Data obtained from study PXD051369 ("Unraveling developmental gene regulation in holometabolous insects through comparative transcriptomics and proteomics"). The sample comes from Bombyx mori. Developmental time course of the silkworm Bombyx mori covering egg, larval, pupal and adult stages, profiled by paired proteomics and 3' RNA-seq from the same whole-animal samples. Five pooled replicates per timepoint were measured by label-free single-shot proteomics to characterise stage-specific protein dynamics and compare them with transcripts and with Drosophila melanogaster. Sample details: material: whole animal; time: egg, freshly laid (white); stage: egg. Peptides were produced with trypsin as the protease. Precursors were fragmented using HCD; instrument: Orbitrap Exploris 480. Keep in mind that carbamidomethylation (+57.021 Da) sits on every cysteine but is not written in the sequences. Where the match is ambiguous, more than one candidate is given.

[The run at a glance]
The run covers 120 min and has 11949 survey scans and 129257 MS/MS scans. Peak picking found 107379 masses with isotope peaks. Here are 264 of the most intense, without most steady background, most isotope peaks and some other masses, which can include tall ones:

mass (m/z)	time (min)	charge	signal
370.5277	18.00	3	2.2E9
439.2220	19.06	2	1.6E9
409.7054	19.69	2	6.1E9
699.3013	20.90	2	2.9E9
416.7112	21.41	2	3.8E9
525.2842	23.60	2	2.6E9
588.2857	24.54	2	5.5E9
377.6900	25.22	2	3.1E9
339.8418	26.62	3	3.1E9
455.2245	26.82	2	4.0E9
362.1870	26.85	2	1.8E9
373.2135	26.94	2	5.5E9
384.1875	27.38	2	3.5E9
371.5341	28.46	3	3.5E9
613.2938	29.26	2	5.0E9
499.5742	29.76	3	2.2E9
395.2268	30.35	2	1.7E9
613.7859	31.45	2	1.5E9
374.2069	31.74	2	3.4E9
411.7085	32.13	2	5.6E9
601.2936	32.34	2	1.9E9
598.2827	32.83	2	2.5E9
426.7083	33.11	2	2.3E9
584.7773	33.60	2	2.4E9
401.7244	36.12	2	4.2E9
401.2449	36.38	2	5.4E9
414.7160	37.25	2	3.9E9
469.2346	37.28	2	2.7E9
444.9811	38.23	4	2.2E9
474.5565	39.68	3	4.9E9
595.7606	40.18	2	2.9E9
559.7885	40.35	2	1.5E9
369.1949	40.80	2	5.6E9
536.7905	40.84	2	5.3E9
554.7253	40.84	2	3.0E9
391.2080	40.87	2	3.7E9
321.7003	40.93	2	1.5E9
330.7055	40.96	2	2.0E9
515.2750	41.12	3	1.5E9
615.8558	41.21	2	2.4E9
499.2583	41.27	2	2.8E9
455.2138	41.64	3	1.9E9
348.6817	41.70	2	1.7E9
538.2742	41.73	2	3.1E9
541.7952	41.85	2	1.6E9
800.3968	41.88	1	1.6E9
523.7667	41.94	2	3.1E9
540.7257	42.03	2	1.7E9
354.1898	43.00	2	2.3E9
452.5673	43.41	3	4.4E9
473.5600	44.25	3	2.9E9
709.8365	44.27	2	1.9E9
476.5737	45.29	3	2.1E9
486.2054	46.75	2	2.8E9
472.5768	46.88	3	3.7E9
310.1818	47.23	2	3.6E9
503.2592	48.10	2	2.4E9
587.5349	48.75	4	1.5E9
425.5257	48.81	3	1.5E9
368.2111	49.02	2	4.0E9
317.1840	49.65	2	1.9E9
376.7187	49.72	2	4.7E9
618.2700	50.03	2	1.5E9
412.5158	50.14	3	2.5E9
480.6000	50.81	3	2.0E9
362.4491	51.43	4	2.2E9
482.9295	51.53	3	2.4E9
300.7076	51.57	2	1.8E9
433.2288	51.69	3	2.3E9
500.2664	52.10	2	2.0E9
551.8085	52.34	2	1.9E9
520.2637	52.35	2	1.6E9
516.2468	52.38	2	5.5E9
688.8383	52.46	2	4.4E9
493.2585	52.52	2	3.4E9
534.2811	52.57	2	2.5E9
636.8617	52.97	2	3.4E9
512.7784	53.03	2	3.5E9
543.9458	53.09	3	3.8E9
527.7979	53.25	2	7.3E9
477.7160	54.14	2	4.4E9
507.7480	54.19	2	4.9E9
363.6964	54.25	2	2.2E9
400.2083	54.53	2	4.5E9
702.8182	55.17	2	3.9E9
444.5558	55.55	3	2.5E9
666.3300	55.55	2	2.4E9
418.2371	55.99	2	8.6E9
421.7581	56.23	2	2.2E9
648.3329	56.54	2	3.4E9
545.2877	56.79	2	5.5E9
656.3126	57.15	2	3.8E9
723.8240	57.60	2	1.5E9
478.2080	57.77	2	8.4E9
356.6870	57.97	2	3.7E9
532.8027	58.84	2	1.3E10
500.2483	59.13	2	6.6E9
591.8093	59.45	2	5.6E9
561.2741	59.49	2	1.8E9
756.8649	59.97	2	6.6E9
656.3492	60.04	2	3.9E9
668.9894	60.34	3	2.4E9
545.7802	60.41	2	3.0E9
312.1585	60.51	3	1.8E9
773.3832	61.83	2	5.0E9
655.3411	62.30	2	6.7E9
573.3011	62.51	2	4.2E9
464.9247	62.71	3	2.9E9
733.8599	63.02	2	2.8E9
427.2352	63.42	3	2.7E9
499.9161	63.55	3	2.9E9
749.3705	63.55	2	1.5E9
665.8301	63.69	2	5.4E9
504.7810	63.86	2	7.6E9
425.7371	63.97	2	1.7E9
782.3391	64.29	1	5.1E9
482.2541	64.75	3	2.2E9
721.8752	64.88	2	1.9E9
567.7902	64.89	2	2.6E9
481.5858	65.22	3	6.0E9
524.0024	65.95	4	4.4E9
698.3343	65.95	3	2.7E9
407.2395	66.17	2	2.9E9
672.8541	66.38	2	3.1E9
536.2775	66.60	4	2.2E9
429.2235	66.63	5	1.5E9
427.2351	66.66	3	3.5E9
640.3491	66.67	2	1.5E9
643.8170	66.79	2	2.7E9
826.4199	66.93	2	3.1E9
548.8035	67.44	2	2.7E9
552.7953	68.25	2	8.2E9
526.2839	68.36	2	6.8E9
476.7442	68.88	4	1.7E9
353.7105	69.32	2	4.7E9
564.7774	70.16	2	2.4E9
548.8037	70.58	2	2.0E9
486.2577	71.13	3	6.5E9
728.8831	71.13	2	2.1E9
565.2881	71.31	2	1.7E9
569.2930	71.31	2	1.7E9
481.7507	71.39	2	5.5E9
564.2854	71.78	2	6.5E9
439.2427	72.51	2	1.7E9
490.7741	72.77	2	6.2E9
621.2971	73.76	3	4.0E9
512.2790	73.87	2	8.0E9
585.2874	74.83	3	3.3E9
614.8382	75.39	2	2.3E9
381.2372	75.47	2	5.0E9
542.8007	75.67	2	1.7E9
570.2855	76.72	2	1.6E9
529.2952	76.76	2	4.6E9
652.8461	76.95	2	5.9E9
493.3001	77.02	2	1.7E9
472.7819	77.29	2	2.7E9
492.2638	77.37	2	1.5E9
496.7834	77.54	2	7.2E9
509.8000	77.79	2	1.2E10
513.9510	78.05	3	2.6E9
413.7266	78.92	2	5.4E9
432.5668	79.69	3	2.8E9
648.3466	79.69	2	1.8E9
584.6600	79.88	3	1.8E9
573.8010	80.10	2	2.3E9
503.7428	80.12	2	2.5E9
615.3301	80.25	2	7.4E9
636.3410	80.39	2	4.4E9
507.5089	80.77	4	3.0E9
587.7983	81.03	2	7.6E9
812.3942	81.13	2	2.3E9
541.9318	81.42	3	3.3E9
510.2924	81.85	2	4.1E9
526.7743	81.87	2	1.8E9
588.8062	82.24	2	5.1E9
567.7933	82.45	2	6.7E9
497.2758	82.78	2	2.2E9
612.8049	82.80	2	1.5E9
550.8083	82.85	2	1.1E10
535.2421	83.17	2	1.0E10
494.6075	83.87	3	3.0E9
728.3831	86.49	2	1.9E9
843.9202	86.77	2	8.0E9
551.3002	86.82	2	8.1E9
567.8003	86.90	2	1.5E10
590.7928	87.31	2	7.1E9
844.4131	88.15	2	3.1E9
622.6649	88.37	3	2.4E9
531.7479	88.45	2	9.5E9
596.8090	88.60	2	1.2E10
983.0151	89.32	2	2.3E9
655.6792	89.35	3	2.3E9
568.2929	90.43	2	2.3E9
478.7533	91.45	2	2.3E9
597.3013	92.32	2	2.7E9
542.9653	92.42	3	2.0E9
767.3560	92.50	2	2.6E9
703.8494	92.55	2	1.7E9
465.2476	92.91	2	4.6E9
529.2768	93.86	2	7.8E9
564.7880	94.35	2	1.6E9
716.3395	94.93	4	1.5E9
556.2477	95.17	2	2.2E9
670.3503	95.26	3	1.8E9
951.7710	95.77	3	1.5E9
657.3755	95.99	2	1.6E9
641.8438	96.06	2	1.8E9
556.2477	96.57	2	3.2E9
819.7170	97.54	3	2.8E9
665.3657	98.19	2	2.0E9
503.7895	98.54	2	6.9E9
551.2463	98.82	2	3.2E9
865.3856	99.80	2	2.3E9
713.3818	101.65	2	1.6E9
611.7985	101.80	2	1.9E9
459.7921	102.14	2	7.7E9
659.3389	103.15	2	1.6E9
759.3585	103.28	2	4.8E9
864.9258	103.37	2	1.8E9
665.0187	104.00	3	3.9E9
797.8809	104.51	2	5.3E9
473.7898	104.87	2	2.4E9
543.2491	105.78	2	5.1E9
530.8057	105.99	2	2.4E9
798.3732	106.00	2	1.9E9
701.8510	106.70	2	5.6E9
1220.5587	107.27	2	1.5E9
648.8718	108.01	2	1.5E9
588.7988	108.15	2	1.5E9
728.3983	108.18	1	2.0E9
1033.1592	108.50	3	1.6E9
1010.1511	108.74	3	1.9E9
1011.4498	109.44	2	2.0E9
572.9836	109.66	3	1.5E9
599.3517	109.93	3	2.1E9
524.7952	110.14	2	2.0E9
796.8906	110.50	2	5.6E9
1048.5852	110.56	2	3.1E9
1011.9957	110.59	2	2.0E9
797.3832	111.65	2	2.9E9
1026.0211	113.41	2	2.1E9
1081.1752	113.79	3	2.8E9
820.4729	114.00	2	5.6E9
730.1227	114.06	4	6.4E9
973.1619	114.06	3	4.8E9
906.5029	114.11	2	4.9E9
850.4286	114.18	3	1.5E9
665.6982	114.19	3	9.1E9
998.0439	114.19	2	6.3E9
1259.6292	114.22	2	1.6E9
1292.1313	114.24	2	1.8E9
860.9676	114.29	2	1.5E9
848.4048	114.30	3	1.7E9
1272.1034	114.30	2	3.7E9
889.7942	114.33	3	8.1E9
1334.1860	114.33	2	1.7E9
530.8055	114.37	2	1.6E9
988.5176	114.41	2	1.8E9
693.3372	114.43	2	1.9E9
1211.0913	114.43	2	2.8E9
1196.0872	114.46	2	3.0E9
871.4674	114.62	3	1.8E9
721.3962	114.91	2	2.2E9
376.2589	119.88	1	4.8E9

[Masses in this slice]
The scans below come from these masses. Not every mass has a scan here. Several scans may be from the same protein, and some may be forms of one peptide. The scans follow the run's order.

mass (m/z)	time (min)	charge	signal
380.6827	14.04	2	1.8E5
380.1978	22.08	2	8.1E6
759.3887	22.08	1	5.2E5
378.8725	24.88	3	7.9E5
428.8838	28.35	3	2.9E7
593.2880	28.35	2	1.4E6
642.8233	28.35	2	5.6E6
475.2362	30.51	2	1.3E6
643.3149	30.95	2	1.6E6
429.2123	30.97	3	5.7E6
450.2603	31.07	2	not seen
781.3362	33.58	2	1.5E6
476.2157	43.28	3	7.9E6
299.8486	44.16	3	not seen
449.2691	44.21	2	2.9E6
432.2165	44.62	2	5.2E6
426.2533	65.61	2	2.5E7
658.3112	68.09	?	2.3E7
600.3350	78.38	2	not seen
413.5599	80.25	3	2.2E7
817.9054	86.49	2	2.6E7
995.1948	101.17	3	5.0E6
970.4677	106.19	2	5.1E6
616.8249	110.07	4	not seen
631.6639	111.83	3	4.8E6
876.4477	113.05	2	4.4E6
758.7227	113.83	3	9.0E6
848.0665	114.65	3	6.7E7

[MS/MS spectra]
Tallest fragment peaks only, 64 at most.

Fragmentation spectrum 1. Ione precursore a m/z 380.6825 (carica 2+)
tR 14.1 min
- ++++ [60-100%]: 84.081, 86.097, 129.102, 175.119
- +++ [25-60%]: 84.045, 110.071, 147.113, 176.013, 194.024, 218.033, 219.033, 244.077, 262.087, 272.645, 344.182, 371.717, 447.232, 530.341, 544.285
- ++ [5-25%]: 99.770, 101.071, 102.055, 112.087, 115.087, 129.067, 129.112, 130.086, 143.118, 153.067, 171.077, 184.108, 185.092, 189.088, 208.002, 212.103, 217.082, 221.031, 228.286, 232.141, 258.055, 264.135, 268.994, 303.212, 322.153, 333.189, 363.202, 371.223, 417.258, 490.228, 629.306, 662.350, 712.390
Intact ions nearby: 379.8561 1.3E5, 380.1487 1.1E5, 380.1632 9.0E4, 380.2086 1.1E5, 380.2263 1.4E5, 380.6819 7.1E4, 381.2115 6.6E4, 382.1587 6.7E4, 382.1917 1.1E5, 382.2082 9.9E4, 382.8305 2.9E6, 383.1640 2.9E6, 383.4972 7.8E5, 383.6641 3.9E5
Labelled peaks: 175.119 y1, 544.285 y5, 272.645 y5²⁺, 447.232 y4, 112.087 immonium R-NH3, 333.189 y3, 232.141 y2, 189.088 a2, 264.135 y5-NH3²⁺, 217.082 b2, 129.112 immonium R
Likeliest peptide: TDPNTGR [firm, 98%]
Protein: RRM domain-containing protein (692750, A0A8R2C640)

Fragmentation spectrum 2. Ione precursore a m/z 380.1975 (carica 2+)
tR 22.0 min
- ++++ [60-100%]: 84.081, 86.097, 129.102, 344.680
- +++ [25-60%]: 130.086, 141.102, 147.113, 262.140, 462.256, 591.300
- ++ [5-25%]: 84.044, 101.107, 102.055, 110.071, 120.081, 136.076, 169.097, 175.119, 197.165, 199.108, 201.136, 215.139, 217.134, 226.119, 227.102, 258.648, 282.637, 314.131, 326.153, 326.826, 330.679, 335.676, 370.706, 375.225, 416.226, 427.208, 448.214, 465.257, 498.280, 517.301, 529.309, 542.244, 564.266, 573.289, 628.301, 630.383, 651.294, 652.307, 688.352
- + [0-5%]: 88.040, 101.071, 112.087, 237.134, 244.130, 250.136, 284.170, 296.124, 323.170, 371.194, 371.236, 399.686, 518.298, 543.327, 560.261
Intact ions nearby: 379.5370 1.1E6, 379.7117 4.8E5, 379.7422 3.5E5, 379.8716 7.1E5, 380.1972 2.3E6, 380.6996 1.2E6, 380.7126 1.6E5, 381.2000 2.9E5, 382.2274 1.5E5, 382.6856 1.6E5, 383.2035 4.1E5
Labelled peaks: 84.081 immonium K-NH3, 344.680 y6²⁺, 129.102 y1-H2O, 86.097 immonium L/I, 591.300 y5, 147.113 y1, 462.256 y4, 262.140 y2, 141.102 a2, 130.086 y1-NH3, 688.352 y6, 199.108 int PE-CO, 227.102 int PE, 169.097 b2, 573.289 y5-H2O, 542.244 int PESID, 101.107 immonium K, 84.044 immonium E-H2O, 335.676 y6-H2O²⁺, 375.225 y3, 102.055 immonium E, 244.130 y2-H2O, 371.194 prec-H2O²⁺, 88.040 immonium D
Likeliest peptide: APESIDK [firm, 99%]
Protein: RRM domain-containing protein (692750, A0A8R2C640)

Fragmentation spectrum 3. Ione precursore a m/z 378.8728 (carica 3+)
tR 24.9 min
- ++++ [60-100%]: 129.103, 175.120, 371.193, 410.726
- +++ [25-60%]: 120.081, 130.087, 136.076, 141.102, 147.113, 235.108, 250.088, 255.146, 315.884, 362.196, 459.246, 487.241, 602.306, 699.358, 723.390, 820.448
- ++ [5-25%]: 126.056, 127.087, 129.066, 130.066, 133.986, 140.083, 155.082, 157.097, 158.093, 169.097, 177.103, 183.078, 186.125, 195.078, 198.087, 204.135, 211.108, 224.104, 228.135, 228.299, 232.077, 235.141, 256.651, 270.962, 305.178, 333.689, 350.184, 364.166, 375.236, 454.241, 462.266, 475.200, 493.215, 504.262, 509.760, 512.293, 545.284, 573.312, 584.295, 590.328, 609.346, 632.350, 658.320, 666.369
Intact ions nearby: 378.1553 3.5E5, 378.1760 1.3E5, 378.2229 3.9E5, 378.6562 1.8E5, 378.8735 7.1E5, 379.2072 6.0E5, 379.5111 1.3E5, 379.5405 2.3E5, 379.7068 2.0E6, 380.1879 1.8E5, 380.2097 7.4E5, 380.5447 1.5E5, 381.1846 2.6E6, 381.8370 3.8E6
Labelled peaks: 175.120 y1, 410.726 y8²⁺, 723.390 y7, 820.448 y8, 362.196 y7²⁺, 228.135 b2, 454.241 y9²⁺, 333.689 y6²⁺, 375.236 y3, 305.178 y5²⁺, 666.369 y6, 158.093 y1-NH3, 609.346 y5, 512.293 y4, 256.651 y4²⁺, 211.108 b2-NH3, 509.760 y10-NH3²⁺
Likeliest peptide: VQSPGGPHTVR [firm, 99%]
Protein: Anillin (A0A5B8R9R6)

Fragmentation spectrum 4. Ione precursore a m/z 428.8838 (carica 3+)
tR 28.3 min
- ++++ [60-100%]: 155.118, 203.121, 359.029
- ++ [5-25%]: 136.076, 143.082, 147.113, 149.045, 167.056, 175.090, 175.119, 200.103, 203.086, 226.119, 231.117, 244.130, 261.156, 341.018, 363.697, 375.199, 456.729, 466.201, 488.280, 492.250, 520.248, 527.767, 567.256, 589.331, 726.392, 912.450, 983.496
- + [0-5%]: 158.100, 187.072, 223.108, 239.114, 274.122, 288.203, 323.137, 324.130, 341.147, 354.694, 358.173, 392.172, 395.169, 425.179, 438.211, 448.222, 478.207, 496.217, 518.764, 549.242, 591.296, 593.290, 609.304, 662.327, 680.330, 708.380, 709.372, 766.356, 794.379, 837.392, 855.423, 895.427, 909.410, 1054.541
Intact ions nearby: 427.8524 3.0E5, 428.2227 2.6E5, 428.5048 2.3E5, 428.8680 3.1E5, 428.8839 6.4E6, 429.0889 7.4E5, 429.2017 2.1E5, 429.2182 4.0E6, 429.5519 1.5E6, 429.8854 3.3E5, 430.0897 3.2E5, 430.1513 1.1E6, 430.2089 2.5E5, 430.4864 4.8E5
Labelled peaks: 203.121 a2, 147.113 y1, 175.090 int MA-CO, 589.331 y5, 492.250 y9²⁺, 527.767 y10²⁺, 203.086 int MA, 261.156 y2, 375.199 y3, 726.392 y6, 143.082 int AA, 231.117 b2, 912.450 y8, 363.697 y6²⁺, 488.280 y4, 456.729 y8²⁺, 244.130 y2-NH3, 983.496 y9, 200.103 int AAG, 274.122 int MAA, 239.114 int HT, 354.694 y6-H2O²⁺, 324.130 int GEH, 448.222 y8-NH3²⁺, 187.072 int GE, 358.173 y3-NH3, 593.290 y11²⁺, 855.423 y7, 895.427 y8-NH3, 708.380 y6-H2O, 1054.541 y10, 425.179 int GEHT, 395.169 int AGEH, 709.372 y6-NH3, 518.764 y10-H2O²⁺
Likeliest peptide: VMAAGEHTINNK [firm, 99%]
Protein: RRM domain-containing protein (692750, A0A8R2C640)

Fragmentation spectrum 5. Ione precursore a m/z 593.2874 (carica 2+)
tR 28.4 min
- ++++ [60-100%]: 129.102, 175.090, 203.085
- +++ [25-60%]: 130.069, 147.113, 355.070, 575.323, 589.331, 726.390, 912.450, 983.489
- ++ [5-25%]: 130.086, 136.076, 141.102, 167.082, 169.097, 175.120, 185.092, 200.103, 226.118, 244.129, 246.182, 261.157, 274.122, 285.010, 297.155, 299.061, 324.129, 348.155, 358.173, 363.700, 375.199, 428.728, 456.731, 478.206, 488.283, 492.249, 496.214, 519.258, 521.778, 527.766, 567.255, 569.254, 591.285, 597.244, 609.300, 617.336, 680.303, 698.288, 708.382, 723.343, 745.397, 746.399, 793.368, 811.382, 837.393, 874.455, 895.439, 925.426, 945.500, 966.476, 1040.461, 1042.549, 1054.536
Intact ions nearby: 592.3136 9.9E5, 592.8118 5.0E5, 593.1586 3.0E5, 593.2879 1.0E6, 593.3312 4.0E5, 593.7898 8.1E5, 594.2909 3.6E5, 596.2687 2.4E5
Compared with scan 4, this peptide measures about 99.07 Da lighter. The two peak together, so the shorter may have broken off the longer in the ion source. The peaks in common include scan 4's y6, y6²⁺, y8, y8²⁺, y9, y9²⁺, y10 and y10²⁺.
Labelled peaks: 175.090 a2, 129.102 y1-H2O, 203.085 b2, 983.489 y9, 147.113 y1, 726.390 y6, 589.331 y5, 912.450 y8, 492.249 y9²⁺, 261.157 y2, 527.766 y10²⁺, 375.199 y3, 130.086 y1-NH3, 1054.536 y10, 274.122 b3, 488.283 y4, 456.731 y8²⁺, 698.288 b7, 244.129 y2-NH3, 363.700 y6²⁺, 597.244 b6, 925.426 b9, 966.476 y9-NH3, 793.368 b8-H2O, 569.254 a6, 358.173 y3-NH3, 811.382 b8, 200.103 int AAG, 519.258 y10-NH3²⁺, 895.439 y8-NH3, 324.129 int GEH, 708.382 y6-H2O
Likeliest peptide: MAAGEHTINNK [firm, 99%]
Protein: RRM domain-containing protein (692750, A0A8R2C640)

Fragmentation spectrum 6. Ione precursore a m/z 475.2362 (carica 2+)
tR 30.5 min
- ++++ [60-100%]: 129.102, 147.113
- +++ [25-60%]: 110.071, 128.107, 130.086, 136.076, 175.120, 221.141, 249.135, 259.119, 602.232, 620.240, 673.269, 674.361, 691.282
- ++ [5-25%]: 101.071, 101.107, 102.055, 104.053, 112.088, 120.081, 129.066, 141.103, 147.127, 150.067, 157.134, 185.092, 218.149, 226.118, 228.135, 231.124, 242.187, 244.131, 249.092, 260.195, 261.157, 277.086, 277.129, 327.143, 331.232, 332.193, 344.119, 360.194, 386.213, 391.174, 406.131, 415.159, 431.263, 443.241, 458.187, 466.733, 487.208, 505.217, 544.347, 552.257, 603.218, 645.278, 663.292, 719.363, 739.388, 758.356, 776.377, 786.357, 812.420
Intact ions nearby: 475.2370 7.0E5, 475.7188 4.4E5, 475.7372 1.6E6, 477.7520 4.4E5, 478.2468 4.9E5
Labelled peaks: 129.102 y1-H2O, 147.113 y1, 130.086 y1-NH3, 332.193 y3, 431.263 y4, 261.157 y2, 102.055 immonium E, 406.131 b3, 249.092 a2, 104.053 immonium M, 544.347 y5, 277.086 b2, 244.131 y2-NH3, 443.241 prec-CH4SO²⁺, 101.107 immonium K
Likeliest peptide: M(+15.99)EEIVANK [firm, 99%]
Protein: Presequence protease, mitochondrial (A0A8R2R3P3)

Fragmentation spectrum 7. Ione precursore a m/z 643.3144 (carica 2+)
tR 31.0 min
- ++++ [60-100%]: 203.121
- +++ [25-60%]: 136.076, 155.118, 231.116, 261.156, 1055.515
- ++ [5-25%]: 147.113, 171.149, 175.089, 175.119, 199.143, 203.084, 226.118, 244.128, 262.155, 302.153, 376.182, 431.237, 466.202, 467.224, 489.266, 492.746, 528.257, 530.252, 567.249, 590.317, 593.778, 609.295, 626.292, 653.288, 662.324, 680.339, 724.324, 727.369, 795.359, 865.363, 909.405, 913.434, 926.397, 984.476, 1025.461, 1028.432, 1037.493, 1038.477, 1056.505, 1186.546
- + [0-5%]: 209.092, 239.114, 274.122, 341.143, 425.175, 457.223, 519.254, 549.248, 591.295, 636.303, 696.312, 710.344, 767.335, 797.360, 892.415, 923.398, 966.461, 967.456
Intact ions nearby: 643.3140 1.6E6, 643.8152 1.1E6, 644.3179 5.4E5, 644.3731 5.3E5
Relative to scan 4, this peptide measures about 0.98 Da heavier. Recurring here: that scan's b2, y1 and y2. Shifted by that mass: scan 4's y3 to 376.182, y4 to 489.266, y5 to 590.317, y6 to 727.369, y8 to 913.434.
Labelled peaks: 203.121 a2, 261.156 y2, 231.116 b2, 1055.515 y10, 302.153 b3, 984.476 y9, 913.434 y8, 147.113 y1, 376.182 y3, 727.369 y6, 528.257 y10²⁺, 593.778 y11²⁺, 590.317 y5, 492.746 y9²⁺, 1037.493 y10-H2O, 1025.461 b10, 203.084 int MA, 467.224 int HTIN(+0.98), 244.128 y2-NH3, 1038.477 y10-NH3, 1186.546 y11, 175.089 int MA-CO, 489.266 y4, 696.312 b7, 457.223 y8²⁺, 967.456 y9-NH3, 797.360 b8, 239.114 int HT, 274.122 int MAA, 425.175 int GEHT, 966.461 y9-H2O, 710.344 y6-NH3, 519.254 y10-H2O²⁺
Likeliest peptide: VMAAGEHTIN(+0.98)NK [firm, 98%]
Protein: RRM domain-containing protein (692750, A0A8R2C640)

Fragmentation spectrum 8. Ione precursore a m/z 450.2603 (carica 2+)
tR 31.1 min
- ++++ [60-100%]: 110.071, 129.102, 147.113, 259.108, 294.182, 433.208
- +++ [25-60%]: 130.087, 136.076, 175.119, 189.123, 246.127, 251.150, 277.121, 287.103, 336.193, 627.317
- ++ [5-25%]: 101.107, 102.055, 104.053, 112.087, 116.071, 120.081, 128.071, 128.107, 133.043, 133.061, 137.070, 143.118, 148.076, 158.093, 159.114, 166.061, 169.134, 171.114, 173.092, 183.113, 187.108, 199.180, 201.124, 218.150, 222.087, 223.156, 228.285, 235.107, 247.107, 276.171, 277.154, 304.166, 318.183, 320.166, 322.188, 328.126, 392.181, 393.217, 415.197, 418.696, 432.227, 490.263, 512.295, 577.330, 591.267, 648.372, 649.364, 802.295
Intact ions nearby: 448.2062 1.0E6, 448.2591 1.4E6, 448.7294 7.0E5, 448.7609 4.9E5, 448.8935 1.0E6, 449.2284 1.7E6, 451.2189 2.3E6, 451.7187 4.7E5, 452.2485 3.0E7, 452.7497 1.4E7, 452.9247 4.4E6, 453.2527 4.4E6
Labelled peaks: no ion series assigned
Likeliest peptide: unknown

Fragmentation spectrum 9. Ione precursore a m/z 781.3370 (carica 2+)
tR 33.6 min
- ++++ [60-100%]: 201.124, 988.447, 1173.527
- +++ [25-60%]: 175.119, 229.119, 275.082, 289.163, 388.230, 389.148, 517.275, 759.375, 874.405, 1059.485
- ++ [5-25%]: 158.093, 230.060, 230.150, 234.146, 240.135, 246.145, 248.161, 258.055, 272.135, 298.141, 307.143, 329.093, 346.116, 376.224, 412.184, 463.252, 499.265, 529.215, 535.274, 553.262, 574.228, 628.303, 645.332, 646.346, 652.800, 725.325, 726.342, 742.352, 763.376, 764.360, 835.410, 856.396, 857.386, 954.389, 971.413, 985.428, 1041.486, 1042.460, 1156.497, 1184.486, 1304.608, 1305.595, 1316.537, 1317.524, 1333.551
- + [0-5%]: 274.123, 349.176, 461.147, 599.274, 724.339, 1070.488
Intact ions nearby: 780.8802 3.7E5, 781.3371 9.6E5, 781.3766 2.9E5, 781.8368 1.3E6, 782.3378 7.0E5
Labelled peaks: 988.447 y8, 201.124 a2, 1173.527 y10, 759.375 y6, 1059.485 y9, 289.163 y2, 874.405 y7, 229.119 b2, 388.230 y3, 517.275 y4, 275.082 int CN, 389.148 b3, 175.119 y1, 1333.551 y11, 346.116 int CNA, 1156.497 y10-NH3, 574.228 b5, 645.332 y5, 971.413 y8-NH3, 1042.460 y9-NH3, 272.135 y2-NH3, 1316.537 y11-NH3, 628.303 y5-NH3, 742.352 y6-NH3, 856.396 y7-H2O, 158.093 y1-NH3, 499.265 y4-H2O, 274.123 int LC
Likeliest peptide: DLCNANDNQEVNR [firm, 99%]
Protein: Presequence protease, mitochondrial (A0A8R2R3P3)

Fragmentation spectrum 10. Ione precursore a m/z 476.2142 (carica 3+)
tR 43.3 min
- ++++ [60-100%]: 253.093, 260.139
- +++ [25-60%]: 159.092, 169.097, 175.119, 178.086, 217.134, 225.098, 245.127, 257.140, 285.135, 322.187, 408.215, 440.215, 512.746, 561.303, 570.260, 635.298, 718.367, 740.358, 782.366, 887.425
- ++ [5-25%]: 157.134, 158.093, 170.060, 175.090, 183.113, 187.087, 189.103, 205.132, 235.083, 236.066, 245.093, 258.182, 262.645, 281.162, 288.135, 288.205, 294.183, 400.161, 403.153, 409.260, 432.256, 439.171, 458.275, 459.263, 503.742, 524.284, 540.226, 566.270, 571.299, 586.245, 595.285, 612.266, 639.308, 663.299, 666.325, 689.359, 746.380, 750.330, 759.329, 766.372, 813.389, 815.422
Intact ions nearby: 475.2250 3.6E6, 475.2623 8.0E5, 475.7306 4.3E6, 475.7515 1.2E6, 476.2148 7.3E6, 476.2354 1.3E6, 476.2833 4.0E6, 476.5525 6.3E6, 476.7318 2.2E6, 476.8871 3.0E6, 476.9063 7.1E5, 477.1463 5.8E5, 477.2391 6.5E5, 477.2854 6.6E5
Labelled peaks: no ion series assigned
Likeliest peptide: unassigned

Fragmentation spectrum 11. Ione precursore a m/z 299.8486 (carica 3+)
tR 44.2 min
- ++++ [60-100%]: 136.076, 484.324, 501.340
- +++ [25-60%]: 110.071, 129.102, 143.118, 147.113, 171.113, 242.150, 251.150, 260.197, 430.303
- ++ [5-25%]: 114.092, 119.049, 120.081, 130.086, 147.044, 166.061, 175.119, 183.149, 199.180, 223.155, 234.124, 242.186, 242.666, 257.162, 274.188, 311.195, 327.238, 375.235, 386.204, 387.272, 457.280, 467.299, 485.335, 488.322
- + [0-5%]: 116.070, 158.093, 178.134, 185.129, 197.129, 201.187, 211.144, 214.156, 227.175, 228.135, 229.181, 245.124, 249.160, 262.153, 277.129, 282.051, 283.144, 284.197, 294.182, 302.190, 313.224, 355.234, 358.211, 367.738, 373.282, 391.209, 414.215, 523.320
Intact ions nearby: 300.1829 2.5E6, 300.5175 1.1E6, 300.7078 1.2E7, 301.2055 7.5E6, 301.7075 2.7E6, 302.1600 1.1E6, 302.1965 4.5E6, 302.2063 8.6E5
Labelled peaks: 136.076 immonium Y, 484.324 y4, 110.071 immonium H, 175.119 y1, 274.188 y2, 387.272 y3, 242.666 y4²⁺, 311.195 y5²⁺, 257.162 y2-NH3, 467.299 y4-NH3, 158.093 y1-NH3, 249.160 a2, 414.215 b3, 367.738 y6²⁺
Likeliest peptide: YLHPIVR [firm, 99%]
Protein: Presequence protease, mitochondrial (A0A8R2R3P3)

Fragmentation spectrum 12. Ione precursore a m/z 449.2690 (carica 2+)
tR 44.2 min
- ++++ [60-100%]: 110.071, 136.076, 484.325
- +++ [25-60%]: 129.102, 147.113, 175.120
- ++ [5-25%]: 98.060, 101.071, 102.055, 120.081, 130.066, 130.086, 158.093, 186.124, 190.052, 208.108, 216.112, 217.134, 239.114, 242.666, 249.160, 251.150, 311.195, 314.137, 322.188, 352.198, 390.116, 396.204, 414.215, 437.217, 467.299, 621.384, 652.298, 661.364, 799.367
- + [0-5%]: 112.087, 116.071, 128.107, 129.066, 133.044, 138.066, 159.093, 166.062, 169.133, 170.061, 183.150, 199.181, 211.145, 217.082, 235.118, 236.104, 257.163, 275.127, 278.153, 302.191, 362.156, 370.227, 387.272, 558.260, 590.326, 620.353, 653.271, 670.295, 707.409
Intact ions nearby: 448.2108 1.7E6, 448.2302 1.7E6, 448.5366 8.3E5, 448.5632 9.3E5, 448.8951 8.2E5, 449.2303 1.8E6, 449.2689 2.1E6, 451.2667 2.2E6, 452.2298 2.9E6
Same neutral mass as scan 11, in a different charge state and at about the same time. Shared peaks include scan 11's b3, y1, y3, y4, y4²⁺ and y5²⁺.
Labelled peaks: 110.071 immonium H, 484.325 y4, 136.076 immonium Y, 175.120 y1, 621.384 y5, 311.195 y5²⁺, 249.160 a2, 414.215 b3, 251.150 int LH, 158.093 y1-NH3, 242.666 y4²⁺, 396.204 b3-H2O, 467.299 y4-NH3, 211.145 int PI, 257.163 y2-NH3, 112.087 immonium R-NH3, 387.272 y3, 235.118 int HP, 183.150 int PI-CO
Likeliest peptide: YLHPIVR [good, 85%]
Protein: Presequence protease, mitochondrial (A0A8R2R3P3)

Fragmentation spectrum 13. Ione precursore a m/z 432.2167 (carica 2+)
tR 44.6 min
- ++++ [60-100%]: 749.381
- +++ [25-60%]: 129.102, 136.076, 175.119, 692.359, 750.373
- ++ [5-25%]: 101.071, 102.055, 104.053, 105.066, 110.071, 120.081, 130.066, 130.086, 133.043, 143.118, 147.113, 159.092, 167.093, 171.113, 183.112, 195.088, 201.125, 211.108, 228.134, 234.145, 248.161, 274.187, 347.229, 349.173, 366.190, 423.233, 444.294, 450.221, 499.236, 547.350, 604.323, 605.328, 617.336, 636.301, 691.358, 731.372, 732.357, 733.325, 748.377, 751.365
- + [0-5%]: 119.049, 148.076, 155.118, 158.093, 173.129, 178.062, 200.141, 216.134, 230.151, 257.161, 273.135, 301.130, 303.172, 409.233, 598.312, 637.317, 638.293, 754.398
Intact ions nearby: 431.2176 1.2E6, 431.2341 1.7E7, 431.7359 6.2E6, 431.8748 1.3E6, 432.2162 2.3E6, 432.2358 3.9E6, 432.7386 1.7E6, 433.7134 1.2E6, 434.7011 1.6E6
Labelled peaks: 129.102 y1-H2O, 147.113 y1, 234.145 y2, 636.301 y5, 130.086 y1-NH3, 450.221 y4, 349.173 y3, 228.134 b2, 211.108 b2-NH3, 159.092 immonium W, 200.141 a2, 216.134 y2-H2O
Likeliest peptide: INWTDSK [firm, 98%]
Protein: Presequence protease, mitochondrial (A0A8R2R3P3)
Likely also present: LGSCGLVR/2 at m/z 431.23, with 171.113 b2, 175.119 y1, 274.187 y2, 444.294 y4, 604.323 y5, 691.358 y6, 748.377 y7

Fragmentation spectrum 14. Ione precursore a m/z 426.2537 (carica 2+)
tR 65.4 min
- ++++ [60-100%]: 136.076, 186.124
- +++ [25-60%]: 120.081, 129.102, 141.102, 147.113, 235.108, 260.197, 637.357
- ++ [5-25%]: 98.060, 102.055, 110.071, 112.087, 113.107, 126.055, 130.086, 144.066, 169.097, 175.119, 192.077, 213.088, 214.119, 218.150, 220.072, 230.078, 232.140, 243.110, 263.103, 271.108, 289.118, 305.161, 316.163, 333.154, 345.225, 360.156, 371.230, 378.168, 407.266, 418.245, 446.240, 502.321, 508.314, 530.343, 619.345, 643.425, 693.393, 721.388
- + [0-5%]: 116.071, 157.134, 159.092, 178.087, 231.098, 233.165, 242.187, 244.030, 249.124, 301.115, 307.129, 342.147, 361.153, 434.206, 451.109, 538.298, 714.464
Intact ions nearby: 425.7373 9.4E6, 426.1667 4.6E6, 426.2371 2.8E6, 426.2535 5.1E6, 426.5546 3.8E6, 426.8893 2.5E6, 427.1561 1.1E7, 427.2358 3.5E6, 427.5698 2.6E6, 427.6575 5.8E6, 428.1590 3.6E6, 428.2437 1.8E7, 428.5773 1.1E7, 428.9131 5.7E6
Labelled peaks: no ion series assigned
Likeliest peptide: no reliable match

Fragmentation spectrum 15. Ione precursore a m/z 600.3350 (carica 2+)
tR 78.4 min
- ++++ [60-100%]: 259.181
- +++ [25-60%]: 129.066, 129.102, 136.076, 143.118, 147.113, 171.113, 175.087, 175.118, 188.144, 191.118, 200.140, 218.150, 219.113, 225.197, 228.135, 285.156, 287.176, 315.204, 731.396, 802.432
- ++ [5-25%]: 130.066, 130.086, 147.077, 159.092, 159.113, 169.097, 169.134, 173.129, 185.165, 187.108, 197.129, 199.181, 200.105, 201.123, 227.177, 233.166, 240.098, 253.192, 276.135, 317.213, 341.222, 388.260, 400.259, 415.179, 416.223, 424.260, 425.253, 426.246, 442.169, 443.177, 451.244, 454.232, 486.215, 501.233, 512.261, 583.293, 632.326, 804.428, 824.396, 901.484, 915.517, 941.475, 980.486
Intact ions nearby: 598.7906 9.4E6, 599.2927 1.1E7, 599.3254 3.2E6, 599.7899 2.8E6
Labelled peaks: 143.118 a2, 802.432 y8, 129.102 y1-H2O, 147.113 y1, 285.156 b3, 731.396 y7, 200.140 y2-H2O, 171.113 b2, 218.150 y2, 130.086 y1-NH3, 632.326 y6, 201.123 y2-NH3, 915.517 y9, 388.260 y4
Likeliest peptide: GLNLAVEDAVAK [firm, 99%]
Protein: Solute carrier family 25 member 46 (A0A8R2GAY6)

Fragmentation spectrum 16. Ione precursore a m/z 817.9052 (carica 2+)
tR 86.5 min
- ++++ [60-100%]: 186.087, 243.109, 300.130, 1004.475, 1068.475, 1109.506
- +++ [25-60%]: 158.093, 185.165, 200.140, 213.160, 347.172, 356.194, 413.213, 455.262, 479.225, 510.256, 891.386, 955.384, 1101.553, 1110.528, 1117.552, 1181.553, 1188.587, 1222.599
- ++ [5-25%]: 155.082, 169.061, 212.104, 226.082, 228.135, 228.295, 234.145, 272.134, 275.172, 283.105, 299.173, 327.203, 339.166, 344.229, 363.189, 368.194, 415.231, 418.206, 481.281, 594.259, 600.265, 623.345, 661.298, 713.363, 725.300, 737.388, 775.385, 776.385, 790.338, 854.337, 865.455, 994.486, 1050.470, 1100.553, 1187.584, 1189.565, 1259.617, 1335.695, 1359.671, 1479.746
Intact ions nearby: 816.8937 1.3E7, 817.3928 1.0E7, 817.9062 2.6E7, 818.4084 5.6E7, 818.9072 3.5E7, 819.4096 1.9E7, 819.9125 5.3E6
Labelled peaks: 186.087 b2, 1109.506 y9, 300.130 b3, 356.194 int QNL, 413.213 b4, 1222.599 y10, 510.256 y4, 158.093 a2, 234.145 y2, 994.486 y8, 737.388 y6, 283.105 b3-NH3, 1335.695 y11, 623.345 y5, 272.134 a3, 299.173 int ANL, 363.189 y3, 169.061 b2-NH3, 865.455 y7
Likeliest peptide: NANLIDEQNLFESK [firm, 99%]
Protein: Presequence protease, mitochondrial (A0A8R2R3P3)

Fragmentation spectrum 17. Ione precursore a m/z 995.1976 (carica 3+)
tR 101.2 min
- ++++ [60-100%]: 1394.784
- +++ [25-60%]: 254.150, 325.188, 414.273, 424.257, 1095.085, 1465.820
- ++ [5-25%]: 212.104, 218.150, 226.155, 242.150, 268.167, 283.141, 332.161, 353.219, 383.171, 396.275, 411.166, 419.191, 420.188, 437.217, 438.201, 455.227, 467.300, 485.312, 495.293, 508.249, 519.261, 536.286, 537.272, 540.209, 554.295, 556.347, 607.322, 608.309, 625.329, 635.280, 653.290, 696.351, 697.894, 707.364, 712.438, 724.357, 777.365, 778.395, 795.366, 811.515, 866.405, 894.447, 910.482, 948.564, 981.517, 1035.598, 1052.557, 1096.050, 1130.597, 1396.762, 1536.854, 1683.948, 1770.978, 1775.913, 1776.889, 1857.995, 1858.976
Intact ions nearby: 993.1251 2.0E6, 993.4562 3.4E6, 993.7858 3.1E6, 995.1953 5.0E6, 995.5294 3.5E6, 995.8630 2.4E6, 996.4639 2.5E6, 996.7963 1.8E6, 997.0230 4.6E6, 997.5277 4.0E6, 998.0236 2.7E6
Labelled peaks: 1394.784 y14, 325.188 int PGVA, 414.273 y4, 1095.085 y22²⁺, 1465.820 y15, 254.150 int PGV, 424.257 int PGVAV, 712.438 y8, 1536.854 y16, 495.293 int PGVAVA, 1035.598 y11, 625.329 b7, 1130.597 y23²⁺, 332.161 int PAY, 608.309 b7-NH3, 554.295 b6, 697.894 y14²⁺, 419.191 int PAYS, 455.227 b5, 437.217 b5-H2O, 218.150 y2, 556.347 y6, 1857.995 y19, 485.312 y5, 242.150 int AVA, 948.564 y10, 537.272 b6-NH3, 811.515 y9, 438.201 b5-NH3, 212.104 int NP, 283.141 b3-H2O, 536.286 b6-H2O, 1770.978 y18, 268.167 int VAP, 607.322 b7-H2O
Likeliest peptide: VSNPGVAVAPAYSSFAAPYVSHVGVAAPVAK [firm, 99%]
Protein: Putative cuticle protein (BmorCPF, C0H6C3)

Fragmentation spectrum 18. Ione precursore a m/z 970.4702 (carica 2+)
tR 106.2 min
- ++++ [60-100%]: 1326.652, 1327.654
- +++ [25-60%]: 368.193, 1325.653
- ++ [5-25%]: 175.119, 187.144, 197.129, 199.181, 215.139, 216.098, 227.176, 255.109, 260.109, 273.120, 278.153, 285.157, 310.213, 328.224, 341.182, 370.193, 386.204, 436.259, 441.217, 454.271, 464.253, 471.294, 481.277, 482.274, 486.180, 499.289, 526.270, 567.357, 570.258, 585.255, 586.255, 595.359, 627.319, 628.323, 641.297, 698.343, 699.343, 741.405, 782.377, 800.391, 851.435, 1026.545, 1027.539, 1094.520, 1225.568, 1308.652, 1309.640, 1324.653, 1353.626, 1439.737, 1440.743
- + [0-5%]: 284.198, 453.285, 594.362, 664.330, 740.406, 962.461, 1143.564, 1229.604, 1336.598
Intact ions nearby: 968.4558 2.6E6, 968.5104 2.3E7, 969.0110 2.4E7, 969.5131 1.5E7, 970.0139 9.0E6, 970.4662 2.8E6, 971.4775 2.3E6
Labelled peaks: 310.213 b3-H2O, 851.435 y7, 215.139 b2, 197.129 b2-H2O, 641.297 y5, 187.144 a2, 1225.568 y10, 278.153 y2, 1094.520 y9, 1353.626 y11, 441.217 y3, 328.224 b3, 570.258 y4, 962.461 y8-NH3, 1336.598 y11-NH3
Likeliest peptide: LTIMQQMDQPIAEYMK [firm, 99%]
Protein: Presequence protease, mitochondrial (A0A8R2R3P3)

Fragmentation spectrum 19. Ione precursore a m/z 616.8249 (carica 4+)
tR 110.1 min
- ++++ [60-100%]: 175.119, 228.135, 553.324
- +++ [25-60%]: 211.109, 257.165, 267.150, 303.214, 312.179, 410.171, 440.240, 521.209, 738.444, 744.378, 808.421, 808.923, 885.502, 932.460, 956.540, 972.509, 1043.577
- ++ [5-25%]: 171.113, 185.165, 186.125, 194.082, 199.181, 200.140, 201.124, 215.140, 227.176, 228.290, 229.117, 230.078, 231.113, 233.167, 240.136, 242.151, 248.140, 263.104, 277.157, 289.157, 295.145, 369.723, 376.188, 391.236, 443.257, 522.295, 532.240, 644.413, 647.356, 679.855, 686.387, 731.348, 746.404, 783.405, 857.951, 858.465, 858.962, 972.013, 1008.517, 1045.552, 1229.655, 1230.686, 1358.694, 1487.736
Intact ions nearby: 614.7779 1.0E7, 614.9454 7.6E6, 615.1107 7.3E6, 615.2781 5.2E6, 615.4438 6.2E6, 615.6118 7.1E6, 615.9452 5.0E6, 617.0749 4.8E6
Labelled peaks: no ion series assigned
Likeliest peptide: none found

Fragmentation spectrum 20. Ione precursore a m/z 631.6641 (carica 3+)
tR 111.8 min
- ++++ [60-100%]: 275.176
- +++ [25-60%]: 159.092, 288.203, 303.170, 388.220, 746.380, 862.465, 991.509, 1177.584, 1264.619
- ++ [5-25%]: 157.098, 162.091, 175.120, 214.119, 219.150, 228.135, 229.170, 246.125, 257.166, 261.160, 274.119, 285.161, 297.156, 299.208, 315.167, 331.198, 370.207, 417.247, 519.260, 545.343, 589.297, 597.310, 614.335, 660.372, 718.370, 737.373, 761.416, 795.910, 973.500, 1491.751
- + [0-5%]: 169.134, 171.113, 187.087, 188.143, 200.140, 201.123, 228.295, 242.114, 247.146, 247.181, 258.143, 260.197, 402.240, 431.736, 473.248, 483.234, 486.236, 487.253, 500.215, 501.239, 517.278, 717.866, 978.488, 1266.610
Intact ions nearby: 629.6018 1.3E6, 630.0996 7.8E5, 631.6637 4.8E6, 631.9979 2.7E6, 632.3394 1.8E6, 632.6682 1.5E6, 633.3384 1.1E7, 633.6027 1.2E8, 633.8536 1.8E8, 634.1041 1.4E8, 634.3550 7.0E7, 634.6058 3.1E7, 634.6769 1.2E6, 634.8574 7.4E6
Labelled peaks: 275.176 a2, 991.509 y8, 862.465 y7, 303.170 b2, 1264.619 y10, 1177.584 y9, 288.203 y2, 159.092 immonium W, 746.380 y13²⁺, 545.343 y4, 761.416 y6, 214.119 int VGG, 175.120 y1, 219.150 int FV-CO, 660.372 y5, 795.910 y14²⁺, 274.119 int SW, 228.135 int GGL, 973.500 y8-H2O, 315.167 int GGLS, 246.125 int SW-CO, 589.297 y9²⁺, 157.098 int VG, 417.247 y3, 285.161 b2-H2O, 1491.751 y13, 718.370 y12²⁺+i, 737.373 y13-H2O²⁺, 717.866 y12²⁺, 201.123 int LS, 171.113 int GL, 431.736 y7²⁺, 402.240 b3, 487.253 y8-H2O²⁺, 247.146 int FV
Likeliest peptide: (+42.01)-LFVGGLSWETTDKELR [fair, 80%]
Protein: RRM domain-containing protein (692750, A0A8R2C640), if the peptide is right

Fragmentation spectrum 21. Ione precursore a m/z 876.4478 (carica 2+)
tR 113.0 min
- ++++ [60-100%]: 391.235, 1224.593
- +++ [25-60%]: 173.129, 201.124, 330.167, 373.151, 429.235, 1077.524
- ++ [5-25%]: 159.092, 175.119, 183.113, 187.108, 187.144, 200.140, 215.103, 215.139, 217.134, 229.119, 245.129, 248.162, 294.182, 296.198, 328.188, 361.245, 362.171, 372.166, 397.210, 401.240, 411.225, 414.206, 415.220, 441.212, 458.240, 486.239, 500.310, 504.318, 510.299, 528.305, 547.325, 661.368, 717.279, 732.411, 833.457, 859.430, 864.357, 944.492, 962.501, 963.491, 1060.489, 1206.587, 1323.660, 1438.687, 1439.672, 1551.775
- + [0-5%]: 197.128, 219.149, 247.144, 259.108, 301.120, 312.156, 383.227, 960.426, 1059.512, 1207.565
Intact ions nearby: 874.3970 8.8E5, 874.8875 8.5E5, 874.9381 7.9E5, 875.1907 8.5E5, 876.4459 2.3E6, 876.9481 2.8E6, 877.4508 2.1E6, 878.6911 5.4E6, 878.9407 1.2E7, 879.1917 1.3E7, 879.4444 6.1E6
Labelled peaks: 1224.593 y10, 429.235 b4, 201.124 b2, 330.167 int TLD, 1077.524 y9, 173.129 a2, 1438.687 y12, 183.113 b2-H2O, 1323.660 y11, 296.198 b3-H2O, 833.457 y7, 962.501 y8, 248.162 y2, 547.325 y4, 229.119 int LD, 187.144 int TL-CO, 159.092 immonium W, 661.368 y5, 732.411 y6, 215.139 int TL, 361.245 y3, 328.188 int LDV, 1551.775 y13, 401.240 a4, 411.225 b4-H2O, 500.310 a5, 187.108 int DV-CO, 510.299 b5-H2O, 528.305 b5, 215.103 int DV, 944.492 y8-H2O, 1206.587 y10-H2O, 1060.489 y9-NH3, 362.171 int DVF, 372.166 int ANW, 247.144 int VF, 1059.512 y9-H2O, 197.128 int TL-H2O, 312.156 int TLD-H2O, 219.149 int VF-CO, 1207.565 y10-NH3
Likeliest peptide: VTLDVFDETANWLTK [firm, 99%]
Protein: Presequence protease, mitochondrial (A0A8R2R3P3)

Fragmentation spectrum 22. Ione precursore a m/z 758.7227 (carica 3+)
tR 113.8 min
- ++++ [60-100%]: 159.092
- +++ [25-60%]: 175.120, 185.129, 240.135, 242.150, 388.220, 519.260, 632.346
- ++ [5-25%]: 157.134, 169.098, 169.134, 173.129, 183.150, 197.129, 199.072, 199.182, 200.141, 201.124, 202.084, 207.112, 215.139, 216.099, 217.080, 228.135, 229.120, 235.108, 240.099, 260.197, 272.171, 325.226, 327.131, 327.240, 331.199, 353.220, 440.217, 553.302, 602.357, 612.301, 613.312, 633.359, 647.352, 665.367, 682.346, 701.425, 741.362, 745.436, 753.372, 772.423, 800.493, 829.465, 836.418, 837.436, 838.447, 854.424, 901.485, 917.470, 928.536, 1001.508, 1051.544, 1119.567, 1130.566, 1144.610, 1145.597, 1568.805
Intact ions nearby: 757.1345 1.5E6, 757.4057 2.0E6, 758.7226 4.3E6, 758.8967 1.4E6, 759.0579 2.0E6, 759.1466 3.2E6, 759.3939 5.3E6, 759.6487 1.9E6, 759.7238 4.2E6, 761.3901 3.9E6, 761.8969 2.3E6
Labelled peaks: 701.425 y6, 169.098 b2-NH3, 854.424 b7, 753.372 b6, 602.357 y5, 836.418 b7-H2O, 800.493 y7, 1144.610 y10, 260.197 y2, 928.536 y8, 1001.508 b8
Likeliest peptide: KGFCFITFESEQVVNDLLK [firm, 99%]
Protein: RRM domain-containing protein (692750, A0A8R2C640)

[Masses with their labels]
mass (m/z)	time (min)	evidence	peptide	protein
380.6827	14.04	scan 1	TDPNTGR	RRM domain-containing protein (A0A8R2C640)
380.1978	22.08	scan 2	APESIDK	RRM domain-containing protein (A0A8R2C640)
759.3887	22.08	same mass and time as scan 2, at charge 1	APESIDK	RRM domain-containing protein (A0A8R2C640)
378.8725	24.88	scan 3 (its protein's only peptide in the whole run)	VQSPGGPHTVR	Anillin (A0A5B8R9R6) (rests on one peptide)
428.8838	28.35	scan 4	VMAAGEHTINNK	RRM domain-containing protein (A0A8R2C640)
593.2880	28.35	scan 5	MAAGEHTINNK	RRM domain-containing protein (A0A8R2C640)
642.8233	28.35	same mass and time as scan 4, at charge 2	VMAAGEHTINNK	RRM domain-containing protein (A0A8R2C640)
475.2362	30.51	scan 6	M(+15.99)EEIVANK	Presequence protease, mitochondrial (A0A8R2R3P3)
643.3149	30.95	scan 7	VMAAGEHTIN(+0.98)NK	RRM domain-containing protein (A0A8R2C640)
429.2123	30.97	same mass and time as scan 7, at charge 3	VMAAGEHTIN(+0.98)NK	RRM domain-containing protein (A0A8R2C640)
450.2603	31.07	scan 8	unknown	-
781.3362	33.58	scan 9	DLCNANDNQEVNR	Presequence protease, mitochondrial (A0A8R2R3P3)
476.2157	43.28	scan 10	unknown	-
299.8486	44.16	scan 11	YLHPIVR	Presequence protease, mitochondrial (A0A8R2R3P3)
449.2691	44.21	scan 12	YLHPIVR	Presequence protease, mitochondrial (A0A8R2R3P3)
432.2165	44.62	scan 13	INWTDSK	Presequence protease, mitochondrial (A0A8R2R3P3)
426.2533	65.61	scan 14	unknown	-
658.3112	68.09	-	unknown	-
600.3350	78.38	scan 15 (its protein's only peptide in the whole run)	GLNLAVEDAVAK	Solute carrier family 25 member 46 (A0A8R2GAY6) (rests on one peptide)
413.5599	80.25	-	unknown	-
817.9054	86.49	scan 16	NANLIDEQNLFESK	Presequence protease, mitochondrial (A0A8R2R3P3)
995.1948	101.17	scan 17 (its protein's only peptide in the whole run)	VSNPGVAVAPAYSSFAAPYVSHVGVAAPVAK	BmorCPF (rests on one peptide)
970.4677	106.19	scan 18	LTIMQQMDQPIAEYMK	Presequence protease, mitochondrial (A0A8R2R3P3)
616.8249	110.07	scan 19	unknown	-
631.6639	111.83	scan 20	(+42.01)-LFVGGLSWETTDKELR (uncertain)	RRM domain-containing protein (A0A8R2C640), if the peptide is right
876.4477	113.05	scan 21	VTLDVFDETANWLTK	Presequence protease, mitochondrial (A0A8R2R3P3)
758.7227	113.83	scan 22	KGFCFITFESEQVVNDLLK	RRM domain-containing protein (A0A8R2C640)
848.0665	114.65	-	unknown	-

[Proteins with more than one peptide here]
- Scans 1, 2, 4, 5, 7 and 22: 5 peptides of RRM domain-containing protein (692750, A0A8R2C640). These scans cover residues 76-82, 93-111 and 164-182 of its 324 residues. Scan 20 may belong here too.
- Scans 6, 9, 11, 12, 13, 16, 18 and 21: 7 peptides of Presequence protease, mitochondrial (A0A8R2R3P3). These scans cover residues 560-567, 798-817, 865-871 and 901-945 of its 1016 residues.